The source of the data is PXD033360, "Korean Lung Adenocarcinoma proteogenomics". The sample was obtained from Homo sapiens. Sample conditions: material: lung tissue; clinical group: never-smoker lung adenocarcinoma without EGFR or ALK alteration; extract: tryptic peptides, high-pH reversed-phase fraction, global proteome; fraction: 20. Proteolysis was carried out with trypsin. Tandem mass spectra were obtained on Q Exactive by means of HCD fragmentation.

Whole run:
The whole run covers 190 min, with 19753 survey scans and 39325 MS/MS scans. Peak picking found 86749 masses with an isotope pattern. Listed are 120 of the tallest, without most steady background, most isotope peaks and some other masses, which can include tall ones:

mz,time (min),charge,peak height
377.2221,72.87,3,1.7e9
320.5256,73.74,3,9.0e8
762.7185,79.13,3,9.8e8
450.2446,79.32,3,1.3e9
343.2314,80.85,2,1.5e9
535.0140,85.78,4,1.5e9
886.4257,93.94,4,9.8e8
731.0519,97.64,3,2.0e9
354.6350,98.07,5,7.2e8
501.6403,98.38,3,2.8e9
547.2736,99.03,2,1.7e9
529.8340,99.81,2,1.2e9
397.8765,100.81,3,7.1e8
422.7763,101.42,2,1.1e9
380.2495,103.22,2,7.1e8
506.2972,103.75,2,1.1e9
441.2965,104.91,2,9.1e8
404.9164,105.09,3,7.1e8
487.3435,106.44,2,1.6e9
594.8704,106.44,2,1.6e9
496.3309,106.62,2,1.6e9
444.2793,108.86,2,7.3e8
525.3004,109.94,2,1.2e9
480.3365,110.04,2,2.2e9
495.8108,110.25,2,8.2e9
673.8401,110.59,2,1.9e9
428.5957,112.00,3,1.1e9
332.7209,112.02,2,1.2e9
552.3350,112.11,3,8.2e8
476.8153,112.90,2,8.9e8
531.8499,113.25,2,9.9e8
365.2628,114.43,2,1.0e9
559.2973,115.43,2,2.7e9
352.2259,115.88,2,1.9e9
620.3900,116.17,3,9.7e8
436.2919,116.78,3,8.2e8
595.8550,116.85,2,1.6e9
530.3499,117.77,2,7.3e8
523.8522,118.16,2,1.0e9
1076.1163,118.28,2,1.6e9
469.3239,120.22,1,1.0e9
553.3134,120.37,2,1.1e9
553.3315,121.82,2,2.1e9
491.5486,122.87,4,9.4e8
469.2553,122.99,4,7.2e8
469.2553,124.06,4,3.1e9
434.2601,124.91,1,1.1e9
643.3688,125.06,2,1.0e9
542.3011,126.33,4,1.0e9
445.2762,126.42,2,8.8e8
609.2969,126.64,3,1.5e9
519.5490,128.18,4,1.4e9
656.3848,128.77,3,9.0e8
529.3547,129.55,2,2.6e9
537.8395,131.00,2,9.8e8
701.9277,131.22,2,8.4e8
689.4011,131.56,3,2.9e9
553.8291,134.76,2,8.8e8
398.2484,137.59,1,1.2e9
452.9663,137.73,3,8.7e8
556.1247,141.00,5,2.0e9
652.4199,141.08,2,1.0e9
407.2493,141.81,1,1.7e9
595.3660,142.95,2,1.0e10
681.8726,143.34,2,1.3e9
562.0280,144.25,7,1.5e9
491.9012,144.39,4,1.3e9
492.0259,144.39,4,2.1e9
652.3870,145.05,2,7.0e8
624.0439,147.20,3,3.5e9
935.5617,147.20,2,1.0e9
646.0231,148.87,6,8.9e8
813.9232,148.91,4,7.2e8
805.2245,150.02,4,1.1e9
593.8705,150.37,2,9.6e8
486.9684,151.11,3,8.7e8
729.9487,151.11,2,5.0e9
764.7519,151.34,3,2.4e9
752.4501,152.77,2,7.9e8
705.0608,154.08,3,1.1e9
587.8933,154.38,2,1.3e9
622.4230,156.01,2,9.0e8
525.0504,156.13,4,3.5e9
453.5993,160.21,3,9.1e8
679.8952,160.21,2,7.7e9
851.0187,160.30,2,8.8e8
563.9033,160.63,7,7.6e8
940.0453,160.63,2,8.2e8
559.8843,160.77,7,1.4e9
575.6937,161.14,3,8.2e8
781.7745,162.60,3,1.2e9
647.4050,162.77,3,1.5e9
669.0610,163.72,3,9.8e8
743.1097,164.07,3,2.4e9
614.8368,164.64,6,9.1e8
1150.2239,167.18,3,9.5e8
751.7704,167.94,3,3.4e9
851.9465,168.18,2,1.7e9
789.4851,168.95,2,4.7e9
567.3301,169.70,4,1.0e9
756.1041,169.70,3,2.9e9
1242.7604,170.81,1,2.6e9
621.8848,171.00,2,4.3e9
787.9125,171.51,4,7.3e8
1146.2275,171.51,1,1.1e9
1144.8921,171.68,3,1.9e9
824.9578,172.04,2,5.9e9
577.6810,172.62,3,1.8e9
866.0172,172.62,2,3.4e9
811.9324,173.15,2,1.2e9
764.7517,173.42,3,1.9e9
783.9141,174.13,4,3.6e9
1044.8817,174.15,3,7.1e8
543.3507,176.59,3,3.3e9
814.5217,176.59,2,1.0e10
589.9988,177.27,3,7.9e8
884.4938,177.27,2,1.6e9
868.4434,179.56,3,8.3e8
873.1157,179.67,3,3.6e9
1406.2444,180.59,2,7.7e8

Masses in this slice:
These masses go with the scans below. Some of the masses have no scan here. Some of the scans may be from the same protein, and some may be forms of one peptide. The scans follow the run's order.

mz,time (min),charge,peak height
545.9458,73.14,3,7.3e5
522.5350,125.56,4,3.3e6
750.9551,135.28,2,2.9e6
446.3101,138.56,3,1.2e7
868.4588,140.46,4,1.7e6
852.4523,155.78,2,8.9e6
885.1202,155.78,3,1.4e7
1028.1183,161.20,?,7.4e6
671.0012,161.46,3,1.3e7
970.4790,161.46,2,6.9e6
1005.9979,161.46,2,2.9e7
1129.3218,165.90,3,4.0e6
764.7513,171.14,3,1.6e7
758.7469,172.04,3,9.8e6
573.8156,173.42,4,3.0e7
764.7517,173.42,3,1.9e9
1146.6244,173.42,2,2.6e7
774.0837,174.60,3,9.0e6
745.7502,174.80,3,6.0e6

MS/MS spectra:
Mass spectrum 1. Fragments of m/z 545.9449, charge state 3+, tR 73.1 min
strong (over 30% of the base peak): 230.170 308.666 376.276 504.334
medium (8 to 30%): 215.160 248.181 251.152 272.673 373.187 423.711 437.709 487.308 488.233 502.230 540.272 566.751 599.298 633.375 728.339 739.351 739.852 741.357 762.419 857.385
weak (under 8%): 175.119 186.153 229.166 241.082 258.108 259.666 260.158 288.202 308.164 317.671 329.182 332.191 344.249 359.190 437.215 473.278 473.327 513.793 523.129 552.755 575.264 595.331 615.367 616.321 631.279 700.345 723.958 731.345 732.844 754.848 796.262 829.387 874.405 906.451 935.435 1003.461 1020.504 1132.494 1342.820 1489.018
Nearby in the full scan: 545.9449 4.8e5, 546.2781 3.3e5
Fragment matches: 376.276 y1+ +K[TMT6plex], 504.334 y2+ +Q, 633.375 y3+ +E, 762.419 y4+ +E, 1020.504 y6+ +EE, 251.152 b2++ +[TMT6plex]-RD, 616.321 b3+ +D, 308.666 b3++, 373.187 b4++ +E, 874.405 b5+ +E, 437.709 b5++, 1003.461 b6+ +E, 502.230 b6++, 1132.494 b7+ +E, 566.751 b7++, 487.308 y2-NH3+, 615.367 y3-H2O+, 599.298 b3-NH3+, 728.339 b4-NH3+, 857.385 b5-NH3+, 540.272 precursor-NH3+++, 258.108 internal EQ, 230.170 tag ion
Leading candidate: [TMT6plex]-RDDEEEEQK[TMT6plex]
Confidence in the match: 99%
Source protein: Beta-catenin-like protein 1 (CTNNBL1, Q8WYA6)

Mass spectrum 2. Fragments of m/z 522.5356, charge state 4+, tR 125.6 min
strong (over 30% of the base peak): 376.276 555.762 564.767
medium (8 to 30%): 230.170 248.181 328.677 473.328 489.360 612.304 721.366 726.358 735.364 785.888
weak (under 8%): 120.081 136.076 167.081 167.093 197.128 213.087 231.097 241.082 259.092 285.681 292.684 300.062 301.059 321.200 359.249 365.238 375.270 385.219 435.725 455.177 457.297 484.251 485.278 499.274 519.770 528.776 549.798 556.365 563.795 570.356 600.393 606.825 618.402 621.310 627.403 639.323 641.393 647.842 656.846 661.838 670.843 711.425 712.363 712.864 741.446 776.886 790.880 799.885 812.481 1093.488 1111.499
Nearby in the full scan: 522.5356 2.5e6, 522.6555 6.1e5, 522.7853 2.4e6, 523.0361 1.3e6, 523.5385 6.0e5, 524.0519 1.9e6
Fragment matches: 376.276 y1+ +K[TMT6plex], 489.360 y2+ +I, 618.402 y3+ +E, 259.092 b2+ +EE, 564.767 b9++, 621.310 b10++ +L, 670.843 b11++ +V, 735.364 b12++ +E, 799.885 b13++ +E, 359.249 y1-NH3+, 600.393 y3-H2O+, 241.082 b2-H2O+, 455.177 b4-H2O+, 1111.499 b9-NH3+, 555.762 b9-H2O++, 612.304 b10-H2O++, 661.838 b11-H2O++, 726.358 b12-H2O++, 790.880 b13-H2O++, 231.097 a2+, 230.170 tag ion
Leading candidate: EEVDVRREDLVEEIK[TMT6plex]
Confidence in the match: 99%
Source protein: Histidine--tRNA ligase, cytoplasmic (HARS1, P12081)

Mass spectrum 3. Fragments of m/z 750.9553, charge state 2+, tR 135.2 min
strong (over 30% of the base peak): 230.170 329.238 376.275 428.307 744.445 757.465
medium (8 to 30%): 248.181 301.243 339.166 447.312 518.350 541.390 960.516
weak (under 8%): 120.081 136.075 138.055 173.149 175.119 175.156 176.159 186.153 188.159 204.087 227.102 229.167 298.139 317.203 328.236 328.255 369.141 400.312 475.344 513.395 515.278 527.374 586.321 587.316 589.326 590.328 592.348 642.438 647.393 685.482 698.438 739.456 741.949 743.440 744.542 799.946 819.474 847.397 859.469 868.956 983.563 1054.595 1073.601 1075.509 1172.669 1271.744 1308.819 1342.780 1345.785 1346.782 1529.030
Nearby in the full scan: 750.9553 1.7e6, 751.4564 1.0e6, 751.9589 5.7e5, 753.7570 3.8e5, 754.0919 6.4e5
Fragment matches: 376.275 y1+ +K[TMT6plex], 447.312 y2+ +A, 518.350 y3+ +A, 647.393 y4+ +E, 744.445 y5+ +P, 859.469 y6+ +D, 960.516 y7+ +T, 1073.601 y8+ +L, 1172.669 y9+ +V, 329.238 b1+ +[TMT6plex]-V, 428.307 b2+ +V, 541.390 b3+ +L, 642.438 b4+ +T, 757.465 b5+ +D, 983.563 b7+ +PE, 1054.595 b8+ +A, 739.456 b5-H2O+, 301.243 a1+, 400.312 a2+, 513.395 a3+, 741.949 precursor-H2O++, 227.102 internal PE, 298.139 internal PEA, 230.170 tag ion
Leading candidate: [TMT6plex]-VVLTDPEAAK[TMT6plex]
Confidence in the match: 99%
Source protein: Lysosomal acid glucosylceramidase (GBA1, P04062)

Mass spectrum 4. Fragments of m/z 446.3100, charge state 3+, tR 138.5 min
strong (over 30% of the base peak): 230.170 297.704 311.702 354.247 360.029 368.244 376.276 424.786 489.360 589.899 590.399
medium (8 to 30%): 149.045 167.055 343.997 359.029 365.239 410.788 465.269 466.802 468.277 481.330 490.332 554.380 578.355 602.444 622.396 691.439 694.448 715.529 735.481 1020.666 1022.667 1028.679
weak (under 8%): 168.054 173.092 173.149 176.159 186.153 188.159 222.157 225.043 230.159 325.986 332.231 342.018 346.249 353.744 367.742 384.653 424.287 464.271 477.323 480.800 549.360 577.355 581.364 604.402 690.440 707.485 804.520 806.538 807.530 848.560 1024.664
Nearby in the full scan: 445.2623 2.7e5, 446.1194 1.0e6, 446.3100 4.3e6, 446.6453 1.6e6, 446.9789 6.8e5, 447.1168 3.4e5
Fragment matches: nothing assigned
Leading candidate: none found

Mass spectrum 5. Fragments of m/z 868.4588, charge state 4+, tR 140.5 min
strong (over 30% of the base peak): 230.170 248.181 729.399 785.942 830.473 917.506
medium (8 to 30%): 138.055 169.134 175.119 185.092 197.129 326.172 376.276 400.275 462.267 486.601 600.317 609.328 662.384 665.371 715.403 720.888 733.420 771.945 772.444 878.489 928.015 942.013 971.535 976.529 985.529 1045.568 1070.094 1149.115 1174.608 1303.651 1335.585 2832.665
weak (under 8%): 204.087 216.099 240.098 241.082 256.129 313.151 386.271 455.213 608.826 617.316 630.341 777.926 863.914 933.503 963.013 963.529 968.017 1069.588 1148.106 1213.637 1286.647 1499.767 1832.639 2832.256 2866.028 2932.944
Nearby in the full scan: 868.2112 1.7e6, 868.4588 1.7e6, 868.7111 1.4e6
Fragment matches: 175.119 y1+ +R, 462.267 y4+ +SSL, 662.384 y6+ +SL, 733.420 y7+ +A, 830.473 y8+ +P, 917.506 y9+ +S, 1045.568 y10+ +Q, 1174.608 y11+ +E, 1303.651 y12+ +E, 1499.767 y14+ +PV, 386.271 b1+ +[TMT6plex]-R, 630.341 b3+ +ED, 608.826 b8++, 665.371 b9++ +I, 729.399 b10++ +Q, 486.601 b10+++, 785.942 b11++ +L, 942.013 b14++ +PSQ, 985.529 b15++ +S, 1148.106 b18++ +PVE, 715.403 y7-H2O+, 1069.588 b7-H2O+, 600.317 b8-NH3++, 720.888 b10-NH3++, 933.503 b14-NH3++, 976.529 b15-H2O++, 169.134 internal PV-CO, 185.092 internal PS, 197.129 internal PV, 216.099 internal SQ, 256.129 internal SPA, 313.151 internal PSQ, 326.172 internal PVE, 455.213 internal PVEE, 230.170 tag ion, 609.328 b8++ isotope
Leading candidate: [TMT6plex]-REDRVTTEIQLPSQSPVEEQSPASLSSLR picked at isotope +2
Confidence in the match: 99%
Source protein: LIM domain only protein 7 (LMO7, Q8WWI1)

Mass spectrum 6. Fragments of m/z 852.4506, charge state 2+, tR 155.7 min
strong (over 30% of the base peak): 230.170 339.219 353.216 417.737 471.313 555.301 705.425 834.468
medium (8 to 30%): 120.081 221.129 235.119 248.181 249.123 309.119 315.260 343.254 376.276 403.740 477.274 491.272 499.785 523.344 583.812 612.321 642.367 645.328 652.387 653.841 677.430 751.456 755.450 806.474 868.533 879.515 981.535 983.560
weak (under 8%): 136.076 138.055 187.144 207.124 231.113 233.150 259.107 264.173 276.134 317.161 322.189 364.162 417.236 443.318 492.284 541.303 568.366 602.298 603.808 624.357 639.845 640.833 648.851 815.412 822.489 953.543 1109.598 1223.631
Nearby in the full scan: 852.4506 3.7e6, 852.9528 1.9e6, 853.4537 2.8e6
Fragment matches: 233.150 y2+ +TI, 343.254 b1+ +[TMT6plex]-L, 471.313 b2+ +Q, 568.366 b3+ +P, 705.425 b4+ +H, 834.468 b5+ +E, 981.535 b6+ +F, 491.272 b6++, 1109.598 b7+ +Q, 555.301 b7++, 583.812 b8++ +G, 1223.631 b9+ +G, 612.321 b9++, 603.808 b9-NH3++, 653.841 b10-H2O++, 315.260 a1+, 443.318 a2+, 677.430 a4+, 806.474 a5+, 953.543 a6+, 364.162 internal PHE, 120.081 imm. F, 230.170 tag ion
Leading candidate: [TMT6plex]-LQPHEFQGGTFTI
Confidence in the match: 99%
Source protein: Dihydrolipoyllysine-residue acetyltransferase component of pyruvate dehydrogenase complex, mitochondrial (DLAT, P10515)

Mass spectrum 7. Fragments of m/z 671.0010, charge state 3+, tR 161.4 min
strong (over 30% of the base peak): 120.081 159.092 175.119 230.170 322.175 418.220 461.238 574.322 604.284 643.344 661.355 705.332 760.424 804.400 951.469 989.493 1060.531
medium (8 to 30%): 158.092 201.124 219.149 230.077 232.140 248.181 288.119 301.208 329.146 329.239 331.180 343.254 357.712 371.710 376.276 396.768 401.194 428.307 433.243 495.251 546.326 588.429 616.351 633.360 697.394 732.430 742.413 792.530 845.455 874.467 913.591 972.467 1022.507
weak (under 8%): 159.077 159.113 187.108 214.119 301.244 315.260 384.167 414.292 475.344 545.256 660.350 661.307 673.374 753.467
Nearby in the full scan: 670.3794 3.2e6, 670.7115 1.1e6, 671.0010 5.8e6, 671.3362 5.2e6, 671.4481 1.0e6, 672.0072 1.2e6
Fragment matches: 175.119 y1+ +R, 232.140 y2+ +G, 418.220 y3+ +W, 604.284 y5+ +GE, 705.332 y6+ +T, 804.400 y7+ +V, 951.469 y8+ +F, 1022.507 y9+ +A, 301.208 b1+ +[TMT6plex]-A, 461.238 b2+ +C[Carbamidomethyl], 574.322 b3+ +L, 661.355 b4+ +S, 760.424 b5+ +V, 874.467 b6+ +N, 989.493 b7+ +D, 1060.531 b8+ +A, 158.092 y1-NH3+, 401.194 y3-NH3+, 643.344 b4-H2O+, 742.413 b5-H2O+, 972.467 b7-NH3+, 433.243 a2+, 546.326 a3+, 633.360 a4+, 732.430 a5+, 159.077 internal TG, 159.113 internal SV-CO, 187.108 internal SV, 201.124 internal LS, 214.119 internal VN, 230.077 internal ND, 288.119 internal TGE, 329.146 internal VND, 120.081 imm. F, 159.092 imm. W, 230.170 tag ion
Leading candidate: [TMT6plex]-AC[Carbamidomethyl]LSVNDAFVTGEWGR
Confidence in the match: 99%
Source protein: Peroxiredoxin-5, mitochondrial (PRDX5, P30044)

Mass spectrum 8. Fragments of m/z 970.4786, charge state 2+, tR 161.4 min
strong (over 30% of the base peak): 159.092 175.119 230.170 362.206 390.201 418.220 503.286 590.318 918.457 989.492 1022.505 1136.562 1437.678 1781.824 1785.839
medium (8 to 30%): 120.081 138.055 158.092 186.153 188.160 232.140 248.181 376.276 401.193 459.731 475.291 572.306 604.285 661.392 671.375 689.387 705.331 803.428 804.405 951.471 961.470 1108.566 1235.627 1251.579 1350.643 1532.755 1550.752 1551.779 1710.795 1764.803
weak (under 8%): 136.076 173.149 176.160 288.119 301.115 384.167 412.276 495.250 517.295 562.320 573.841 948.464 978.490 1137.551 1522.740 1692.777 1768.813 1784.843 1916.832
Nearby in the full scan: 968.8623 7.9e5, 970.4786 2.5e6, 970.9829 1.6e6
Against scan 7, this peptide measures about 71.04 Da lighter. The two peak together, so the shorter may have broken off the longer in the ion source. Shared peaks include that scan's y1+, y2+, y3+, y5+, y6+, y7+, y8+ and y9+. Moved by the same mass: that scan's b2+ to 390.201 (b1+ here), b3+ to 503.286 (b2+ here), b4+ to 590.318 (b3+ here), b5+ to 689.387 (b4+ here), b6+ to 803.428 (b5+ here).
Fragment matches: 175.119 y1+ +R, 232.140 y2+ +G, 418.220 y3+ +W, 604.285 y5+ +GE, 705.331 y6+ +T, 804.405 y7+ +V, 951.471 y8+ +F, 1022.505 y9+ +A, 1251.579 y11+ +ND, 1350.643 y12+ +V, 1437.678 y13+ +S, 1550.752 y14+ +L, 390.201 b1+ +[TMT6plex]-C[Carbamidomethyl], 503.286 b2+ +L, 590.318 b3+ +S, 689.387 b4+ +V, 803.428 b5+ +N, 918.457 b6+ +D, 989.492 b7+ +A, 1136.562 b8+ +F, 1235.627 b9+ +V, 1522.740 b12+ +TGE, 158.092 y1-NH3+, 401.193 y3-NH3+, 1532.755 y14-H2O+, 572.306 b3-H2O+, 671.375 b4-H2O+, 362.206 a1+, 475.291 a2+, 562.320 a3+, 661.392 a4+, 1108.566 a8+, 961.470 precursor-H2O++, 288.119 internal TGE, 301.115 internal NDA, 120.081 imm. F, 159.092 imm. W, 230.170 tag ion
Leading candidate: [TMT6plex]-C[Carbamidomethyl]LSVNDAFVTGEWGR
Confidence in the match: 99%
Source protein: Peroxiredoxin-5, mitochondrial (PRDX5, P30044)

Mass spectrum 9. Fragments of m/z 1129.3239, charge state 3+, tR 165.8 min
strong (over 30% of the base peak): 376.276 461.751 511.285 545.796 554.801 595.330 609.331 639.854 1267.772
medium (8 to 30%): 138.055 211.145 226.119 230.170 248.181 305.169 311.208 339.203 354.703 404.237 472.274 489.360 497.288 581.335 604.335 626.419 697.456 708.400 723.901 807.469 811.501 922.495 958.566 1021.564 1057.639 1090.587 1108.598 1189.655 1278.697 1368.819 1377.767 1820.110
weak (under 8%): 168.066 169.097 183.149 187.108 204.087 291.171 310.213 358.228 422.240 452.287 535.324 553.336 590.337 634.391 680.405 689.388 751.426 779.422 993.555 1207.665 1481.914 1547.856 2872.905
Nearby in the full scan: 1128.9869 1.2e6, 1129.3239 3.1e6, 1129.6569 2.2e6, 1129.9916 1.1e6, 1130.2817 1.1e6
Fragment matches: 376.276 y1+ +K[TMT6plex], 489.360 y2+ +I, 626.419 y3+ +H, 697.456 y4+ +A, 811.501 y5+ +N, 958.566 y6+ +F, 1057.639 y7+ +V, 1267.772 y9+ +PI, 634.391 y9++, 1368.819 y10+ +T, 1481.914 y11+ +I, 1820.110 y15+, 358.228 b1+ +[TMT6plex]-Q, 472.274 b2+ +N, 609.331 b3+ +H, 305.169 b3++, 708.400 b4+ +V, 354.703 b4++, 807.469 b5+ +V, 404.237 b5++, 922.495 b6+ +D, 461.751 b6++, 1021.564 b7+ +V, 511.285 b7++, 1108.598 b8+ +S, 554.801 b8++, 1207.665 b9+ +V, 604.335 b9++, 1278.697 b10+ +A, 639.854 b10++, 1377.767 b11+ +V, 689.388 b11++, 1090.587 b8-H2O+, 545.796 b8-H2O++, 1189.655 b9-H2O+, 595.330 b9-H2O++, 723.901 b12-H2O++, 581.335 a3+, 680.405 a4+, 169.097 internal PA, 183.149 internal PI-CO, 187.108 internal VS, 211.145 internal PI, 226.119 internal PAG, 310.213 internal PIV, 339.203 internal PAGL, 452.287 internal PAGLI, 553.336 internal PAGLIT, 230.170 tag ion
Leading candidate: [TMT6plex]-QNHVVDVSVAVSTPAGLITPIVFNAHIK[TMT6plex] picked at isotope +1
Confidence in the match: 99%
Source protein: Dihydrolipoyllysine-residue acetyltransferase component of pyruvate dehydrogenase complex, mitochondrial (DLAT, P10515)

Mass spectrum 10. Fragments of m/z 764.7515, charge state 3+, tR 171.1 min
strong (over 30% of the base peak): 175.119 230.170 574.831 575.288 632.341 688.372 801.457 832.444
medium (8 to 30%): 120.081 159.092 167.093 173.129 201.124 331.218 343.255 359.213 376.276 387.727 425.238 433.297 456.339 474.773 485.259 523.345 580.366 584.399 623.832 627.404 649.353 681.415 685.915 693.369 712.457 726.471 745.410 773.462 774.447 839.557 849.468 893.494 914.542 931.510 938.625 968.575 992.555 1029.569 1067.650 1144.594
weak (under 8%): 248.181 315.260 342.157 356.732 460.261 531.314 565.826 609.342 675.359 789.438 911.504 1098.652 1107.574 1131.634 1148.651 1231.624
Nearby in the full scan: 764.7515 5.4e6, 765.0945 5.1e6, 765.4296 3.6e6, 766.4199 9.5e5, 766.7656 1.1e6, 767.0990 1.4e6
Fragment matches: 175.119 y1+ +R, 331.218 y2+ +R, 649.353 y5+ +FGN, 849.468 y7+ +SI, 425.238 y7++, 474.773 y8++ +V, 531.314 y9++ +L, 1148.651 y10+ +S, 574.831 y10++, 632.341 y11++ +D, 359.213 b1+ +[TMT6plex]-E, 460.261 b2+ +T, 575.288 b3+ +D, 688.372 b4+ +L, 801.457 b5+ +L, 914.542 b6+ +L, 1029.569 b7+ +D, 1144.594 b8+ +D, 1231.624 b9+ +S, 485.259 y4-NH3+, 745.410 y6-NH3+, 832.444 y7-NH3+, 931.510 y8-NH3+, 1131.634 y10-NH3+, 565.826 y10-H2O++, 623.832 y11-NH3++, 773.462 a5+, 173.129 internal SL-CO, 201.124 internal SL, 120.081 imm. F, 230.170 tag ion
Leading candidate: [TMT6plex]-ETDLLLDDSLVSIFGNRR
Confidence in the match: 99%
Source protein: Peroxiredoxin-5, mitochondrial (PRDX5, P30044)

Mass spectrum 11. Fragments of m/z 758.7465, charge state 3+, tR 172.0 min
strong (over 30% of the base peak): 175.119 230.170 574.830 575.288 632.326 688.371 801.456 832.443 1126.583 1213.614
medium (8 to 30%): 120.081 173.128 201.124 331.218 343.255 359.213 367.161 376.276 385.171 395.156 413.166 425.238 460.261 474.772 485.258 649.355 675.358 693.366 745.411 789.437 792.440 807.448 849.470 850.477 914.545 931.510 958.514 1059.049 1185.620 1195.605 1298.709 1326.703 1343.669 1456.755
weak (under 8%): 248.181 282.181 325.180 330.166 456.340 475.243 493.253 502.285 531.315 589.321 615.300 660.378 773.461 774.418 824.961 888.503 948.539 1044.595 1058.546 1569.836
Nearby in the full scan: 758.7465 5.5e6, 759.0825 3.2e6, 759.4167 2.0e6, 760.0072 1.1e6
Fragment matches: 175.119 y1+ +R, 331.218 y2+ +R, 502.285 y4+ +GN, 649.355 y5+ +F, 325.180 y5++, 849.470 y7+ +SI, 425.238 y7++, 948.539 y8+ +V, 474.772 y8++, 531.315 y9++ +L, 574.830 y10++ +S, 850.477 y15++, 958.514 y17++ +TD, 359.213 b1+ +[TMT6plex]-E, 460.261 b2+ +T, 575.288 b3+ +D, 688.371 b4+ +L, 801.456 b5+ +L, 914.545 b6+ +L, 1126.583 b8+ +D[Dehydrated]D, 1213.614 b9+ +S, 1326.703 b10+ +L, 485.258 y4-NH3+, 632.326 y5-NH3+, 745.411 y6-NH3+, 832.443 y7-NH3+, 931.510 y8-NH3+, 1044.595 y9-NH3+, 1343.669 y12-NH3+, 1456.755 y13-NH3+, 1569.836 y14-NH3+, 1195.605 b9-H2O+, 660.378 a4+, 773.461 a5+, 1185.620 a9+, 1298.709 a10+, 173.128 internal SL-CO, 201.124 internal SL, 330.166 internal TDL, 413.166 internal LD[Dehydrated]DS, 475.243 internal FGNR, 120.081 imm. F, 230.170 tag ion
Leading candidate: [TMT6plex]-ETDLLLD[Dehydrated]DSLVSIFGNRR
Confidence in the match: 45%
Close rivals: [TMT6plex]-ETDLLLDD[Dehydrated]SLVSIFGNRR, 45%
Positional isomers that this scan does not fully resolve.
Source protein: Peroxiredoxin-5, mitochondrial (PRDX5, P30044)

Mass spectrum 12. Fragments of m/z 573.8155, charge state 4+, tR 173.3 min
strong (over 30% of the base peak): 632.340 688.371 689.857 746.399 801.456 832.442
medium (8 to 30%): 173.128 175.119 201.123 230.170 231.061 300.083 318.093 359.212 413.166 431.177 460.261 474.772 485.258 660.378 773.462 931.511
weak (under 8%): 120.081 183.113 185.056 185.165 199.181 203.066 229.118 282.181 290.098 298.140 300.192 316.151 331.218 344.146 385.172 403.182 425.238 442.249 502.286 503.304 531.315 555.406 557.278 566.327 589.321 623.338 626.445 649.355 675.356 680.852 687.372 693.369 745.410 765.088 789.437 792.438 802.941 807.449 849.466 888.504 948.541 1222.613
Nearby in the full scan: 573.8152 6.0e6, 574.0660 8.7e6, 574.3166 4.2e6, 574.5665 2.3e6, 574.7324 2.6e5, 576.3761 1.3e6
Same neutral mass as scan 10, in a different charge state, but 2 min later. Shared peaks include that scan's y1+, y2+, y5+, y7+, y7++, y8++, y9++ and y11++.
Fragment matches: 175.119 y1+ +R, 331.218 y2+ +R, 502.286 y4+ +GN, 649.355 y5+ +F, 849.466 y7+ +SI, 425.238 y7++, 948.541 y8+ +V, 474.772 y8++, 531.315 y9++ +L, 632.340 y11++ +DS, 689.857 y12++ +D, 746.399 y13++ +L, 802.941 y14++ +L, 359.212 b1+ +[TMT6plex]-E, 460.261 b2+ +T, 688.371 b4+ +DL, 801.456 b5+ +L, 485.258 y4-NH3+, 745.410 y6-NH3+, 832.442 y7-NH3+, 931.511 y8-NH3+, 623.338 y11-H2O++, 680.852 y12-H2O++, 442.249 b2-H2O+, 557.278 b3-H2O+, 660.378 a4+, 773.462 a5+, 173.128 internal SL-CO, 183.113 internal SL-H2O, 185.056 internal DS-H2O, 201.123 internal SL, 203.066 internal DS, 229.118 internal DL, 231.061 internal DD, 282.181 internal SLV-H2O, 298.140 internal DSL-H2O, 300.083 internal DDS-H2O, 300.192 internal SLV, 316.151 internal DSL, 318.093 internal DDS, 344.146 internal LDD, 431.177 internal LDDS, 120.081 imm. F, 230.170 tag ion
Leading candidate: [TMT6plex]-ETDLLLDDSLVSIFGNRR
Confidence in the match: 99%
Source protein: Peroxiredoxin-5, mitochondrial (PRDX5, P30044)

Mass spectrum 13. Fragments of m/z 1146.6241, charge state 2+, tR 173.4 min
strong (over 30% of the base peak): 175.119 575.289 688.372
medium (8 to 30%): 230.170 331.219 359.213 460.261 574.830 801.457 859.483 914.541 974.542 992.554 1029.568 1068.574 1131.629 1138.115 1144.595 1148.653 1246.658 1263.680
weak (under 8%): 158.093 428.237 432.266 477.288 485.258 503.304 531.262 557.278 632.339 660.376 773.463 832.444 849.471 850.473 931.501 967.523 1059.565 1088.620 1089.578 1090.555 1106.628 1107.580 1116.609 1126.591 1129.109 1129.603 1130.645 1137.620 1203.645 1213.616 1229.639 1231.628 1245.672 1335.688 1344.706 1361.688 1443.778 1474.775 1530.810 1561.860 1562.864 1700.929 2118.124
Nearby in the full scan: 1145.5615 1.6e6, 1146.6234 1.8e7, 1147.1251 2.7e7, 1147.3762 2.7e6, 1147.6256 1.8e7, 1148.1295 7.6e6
Same neutral mass as scan 12, at another charge and at about the same time. Shared peaks include scan 12's b1+, b2+, b4+, b5+, y1+, y2+, y7+ and y11++.
Fragment matches: 175.119 y1+ +R, 331.219 y2+ +R, 849.471 y7+, 1148.653 y10+ +SLV, 574.830 y10++, 1263.680 y11+ +D, 632.339 y11++, 859.483 y15++, 967.523 y17++ +TD, 359.213 b1+ +[TMT6plex]-E, 460.261 b2+ +T, 575.289 b3+ +D, 688.372 b4+ +L, 801.457 b5+ +L, 914.541 b6+ +L, 1029.568 b7+ +D, 1144.595 b8+ +D, 1231.628 b9+ +S, 1344.706 b10+ +L, 1443.778 b11+ +V, 1530.810 b12+ +S, 2118.124 b17+, 1059.565 b17++, 158.093 y1-NH3+, 428.237 y3-NH3+, 485.258 y4-NH3+, 832.444 y7-NH3+, 1130.645 y10-H2O+, 1131.629 y10-NH3+, 1245.672 y11-H2O+, 1246.658 y11-NH3+, 1361.688 y12-NH3+, 1474.775 y13-NH3+, 1700.929 y15-NH3+, 850.473 y15-H2O++, 557.278 b3-H2O+, 1126.591 b8-H2O+, 1213.616 b9-H2O+, 432.266 a2+, 660.376 a4+, 773.463 a5+, 1137.620 precursor-H2O++, 1138.115 precursor-NH3++, 230.170 tag ion
Leading candidate: [TMT6plex]-ETDLLLDDSLVSIFGNRR
Confidence in the match: 99%
Source protein: Peroxiredoxin-5, mitochondrial (PRDX5, P30044)

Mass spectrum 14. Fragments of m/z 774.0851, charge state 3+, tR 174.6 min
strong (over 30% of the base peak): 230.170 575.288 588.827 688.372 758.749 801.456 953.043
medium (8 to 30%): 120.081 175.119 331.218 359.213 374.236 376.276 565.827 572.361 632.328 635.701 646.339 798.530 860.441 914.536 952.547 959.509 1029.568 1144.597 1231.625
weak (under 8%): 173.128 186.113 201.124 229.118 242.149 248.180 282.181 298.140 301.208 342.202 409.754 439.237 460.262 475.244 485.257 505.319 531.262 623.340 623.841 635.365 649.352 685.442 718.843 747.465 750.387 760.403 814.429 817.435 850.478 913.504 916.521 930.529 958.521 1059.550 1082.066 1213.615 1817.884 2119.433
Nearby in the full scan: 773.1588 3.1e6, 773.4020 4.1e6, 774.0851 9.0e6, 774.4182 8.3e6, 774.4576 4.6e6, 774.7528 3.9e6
Relative to scan 13, the neutral mass is about 28.00 Da heavier. Recurring here: scan 13's b4+, b5+, b6+, b7+, b8+, b9+, y1+ and y2+. Shifted by that mass, divided by the ion's charge: scan 13's y10++ to 588.827, y11++ to 646.339.
Fragment matches: 175.119 y1+ +R, 331.218 y2+ +R, 649.352 y5+ +FGN, 439.237 y7++ +S[Formyl]I, 588.827 y10++ +SLV, 646.339 y11++ +D, 760.403 y13++ +LD, 359.213 b1+ +[TMT6plex]-E, 460.262 b2+ +T, 575.288 b3+ +D, 688.372 b4+ +L, 801.456 b5+ +L, 914.536 b6+ +L, 1029.568 b7+ +D, 1144.597 b8+ +D, 1231.625 b9+ +S, 485.257 y4-NH3+, 632.328 y5-NH3+, 860.441 y7-NH3+, 958.521 y8-H2O+, 959.509 y8-NH3+, 1213.615 b9-H2O+, 173.128 internal SL-CO, 201.124 internal SL, 229.118 internal DL, 342.202 internal DLL, 475.244 internal FGNR, 120.081 imm. F, 230.170 tag ion
Leading candidate: [TMT6plex]-ETDLLLDDSLVS[Formyl]IFGNRR
Confidence in the match: 90%
Source protein: Peroxiredoxin-5, mitochondrial (PRDX5, P30044)

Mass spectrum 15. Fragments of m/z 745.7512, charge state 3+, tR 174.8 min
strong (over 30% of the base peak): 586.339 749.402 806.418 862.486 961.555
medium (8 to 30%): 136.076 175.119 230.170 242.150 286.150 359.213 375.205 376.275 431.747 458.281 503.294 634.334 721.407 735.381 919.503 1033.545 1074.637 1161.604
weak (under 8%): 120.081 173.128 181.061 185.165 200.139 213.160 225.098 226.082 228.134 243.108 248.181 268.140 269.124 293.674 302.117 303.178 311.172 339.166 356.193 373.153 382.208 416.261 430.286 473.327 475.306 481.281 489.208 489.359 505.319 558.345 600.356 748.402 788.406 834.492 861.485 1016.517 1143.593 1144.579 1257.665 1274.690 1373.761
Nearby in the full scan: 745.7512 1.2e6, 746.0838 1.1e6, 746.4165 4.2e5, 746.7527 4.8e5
Fragment matches: 175.119 y1+ +R, 303.178 y2+ +Q, 416.261 y3+ +I, 503.294 y4+ +S, 634.334 y5+ +M, 735.381 y6+ +T, 806.418 y7+ +A, 919.503 y8+ +I, 1033.545 y9+ +N, 1161.604 y10+ +Q, 1274.690 y11+ +L, 1373.761 y12+ +V, 359.213 b1+ +[TMT6plex]-E, 458.281 b2+ +V, 586.339 b3+ +Q, 749.402 b4+ +Y, 862.486 b5+ +I, 961.555 b6+ +V, 1074.637 b7+ +L, 286.150 y2-NH3+, 788.406 y7-H2O+, 1016.517 y9-NH3+, 1143.593 y10-H2O+, 1144.579 y10-NH3+, 1257.665 y11-NH3+, 430.286 a2+, 558.345 a3+, 721.407 a4+, 834.492 a5+, 185.165 internal IV-CO, 200.139 internal VQ-CO, 213.160 internal IV, 228.134 internal VQ, 242.150 internal LQ, 243.108 internal QN, 356.193 internal LQN, 136.076 imm. Y, 230.170 tag ion
Leading candidate: [TMT6plex]-EVQYIVLQNIATMSIQR
Confidence in the match: 99%
Source protein: AP-3 complex subunit beta-1 (AP3B1, O00203)

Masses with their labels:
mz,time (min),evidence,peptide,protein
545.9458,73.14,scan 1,[TMT6plex]-RDDEEEEQK[TMT6plex],CTNNBL1
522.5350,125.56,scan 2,EEVDVRREDLVEEIK[TMT6plex],HARS1
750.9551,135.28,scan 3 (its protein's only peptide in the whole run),[TMT6plex]-VVLTDPEAAK[TMT6plex],GBA1 (rests on one peptide)
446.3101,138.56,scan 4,unlabelled,-
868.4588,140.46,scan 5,[TMT6plex]-REDRVTTEIQLPSQSPVEEQSPASLSSLR picked at isotope +2,LMO7
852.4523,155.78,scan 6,[TMT6plex]-LQPHEFQGGTFTI,DLAT
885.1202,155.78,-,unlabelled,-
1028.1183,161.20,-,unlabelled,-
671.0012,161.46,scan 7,[TMT6plex]-AC[Carbamidomethyl]LSVNDAFVTGEWGR,PRDX5
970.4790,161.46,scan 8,[TMT6plex]-C[Carbamidomethyl]LSVNDAFVTGEWGR,PRDX5
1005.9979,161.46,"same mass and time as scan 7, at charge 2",[TMT6plex]-AC[Carbamidomethyl]LSVNDAFVTGEWGR,PRDX5
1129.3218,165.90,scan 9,[TMT6plex]-QNHVVDVSVAVSTPAGLITPIVFNAHIK[TMT6plex] picked at isotope +1,DLAT
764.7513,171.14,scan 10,[TMT6plex]-ETDLLLDDSLVSIFGNRR,PRDX5
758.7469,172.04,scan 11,[TMT6plex]-ETDLLLD[Dehydrated]DSLVSIFGNRR (site uncertain),PRDX5
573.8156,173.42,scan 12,[TMT6plex]-ETDLLLDDSLVSIFGNRR,PRDX5
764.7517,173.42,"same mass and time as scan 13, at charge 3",[TMT6plex]-ETDLLLDDSLVSIFGNRR,PRDX5
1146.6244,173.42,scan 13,[TMT6plex]-ETDLLLDDSLVSIFGNRR,PRDX5
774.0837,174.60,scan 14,[TMT6plex]-ETDLLLDDSLVS[Formyl]IFGNRR,PRDX5
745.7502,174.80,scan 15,[TMT6plex]-EVQYIVLQNIATMSIQR,AP3B1

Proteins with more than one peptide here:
- Scans 6 and 9: 2 peptides of Dihydrolipoyllysine-residue acetyltransferase component of pyruvate dehydrogenase complex, mitochondrial (DLAT, P10515). These scans cover residues 505-532 and 553-565 of its 647 residues.
- Scans 7, 8, 10, 11, 12, 13 and 14: 3 peptides of Peroxiredoxin-5, mitochondrial (PRDX5, P30044). These scans cover residues 124-139 and 160-177 of its 214 residues.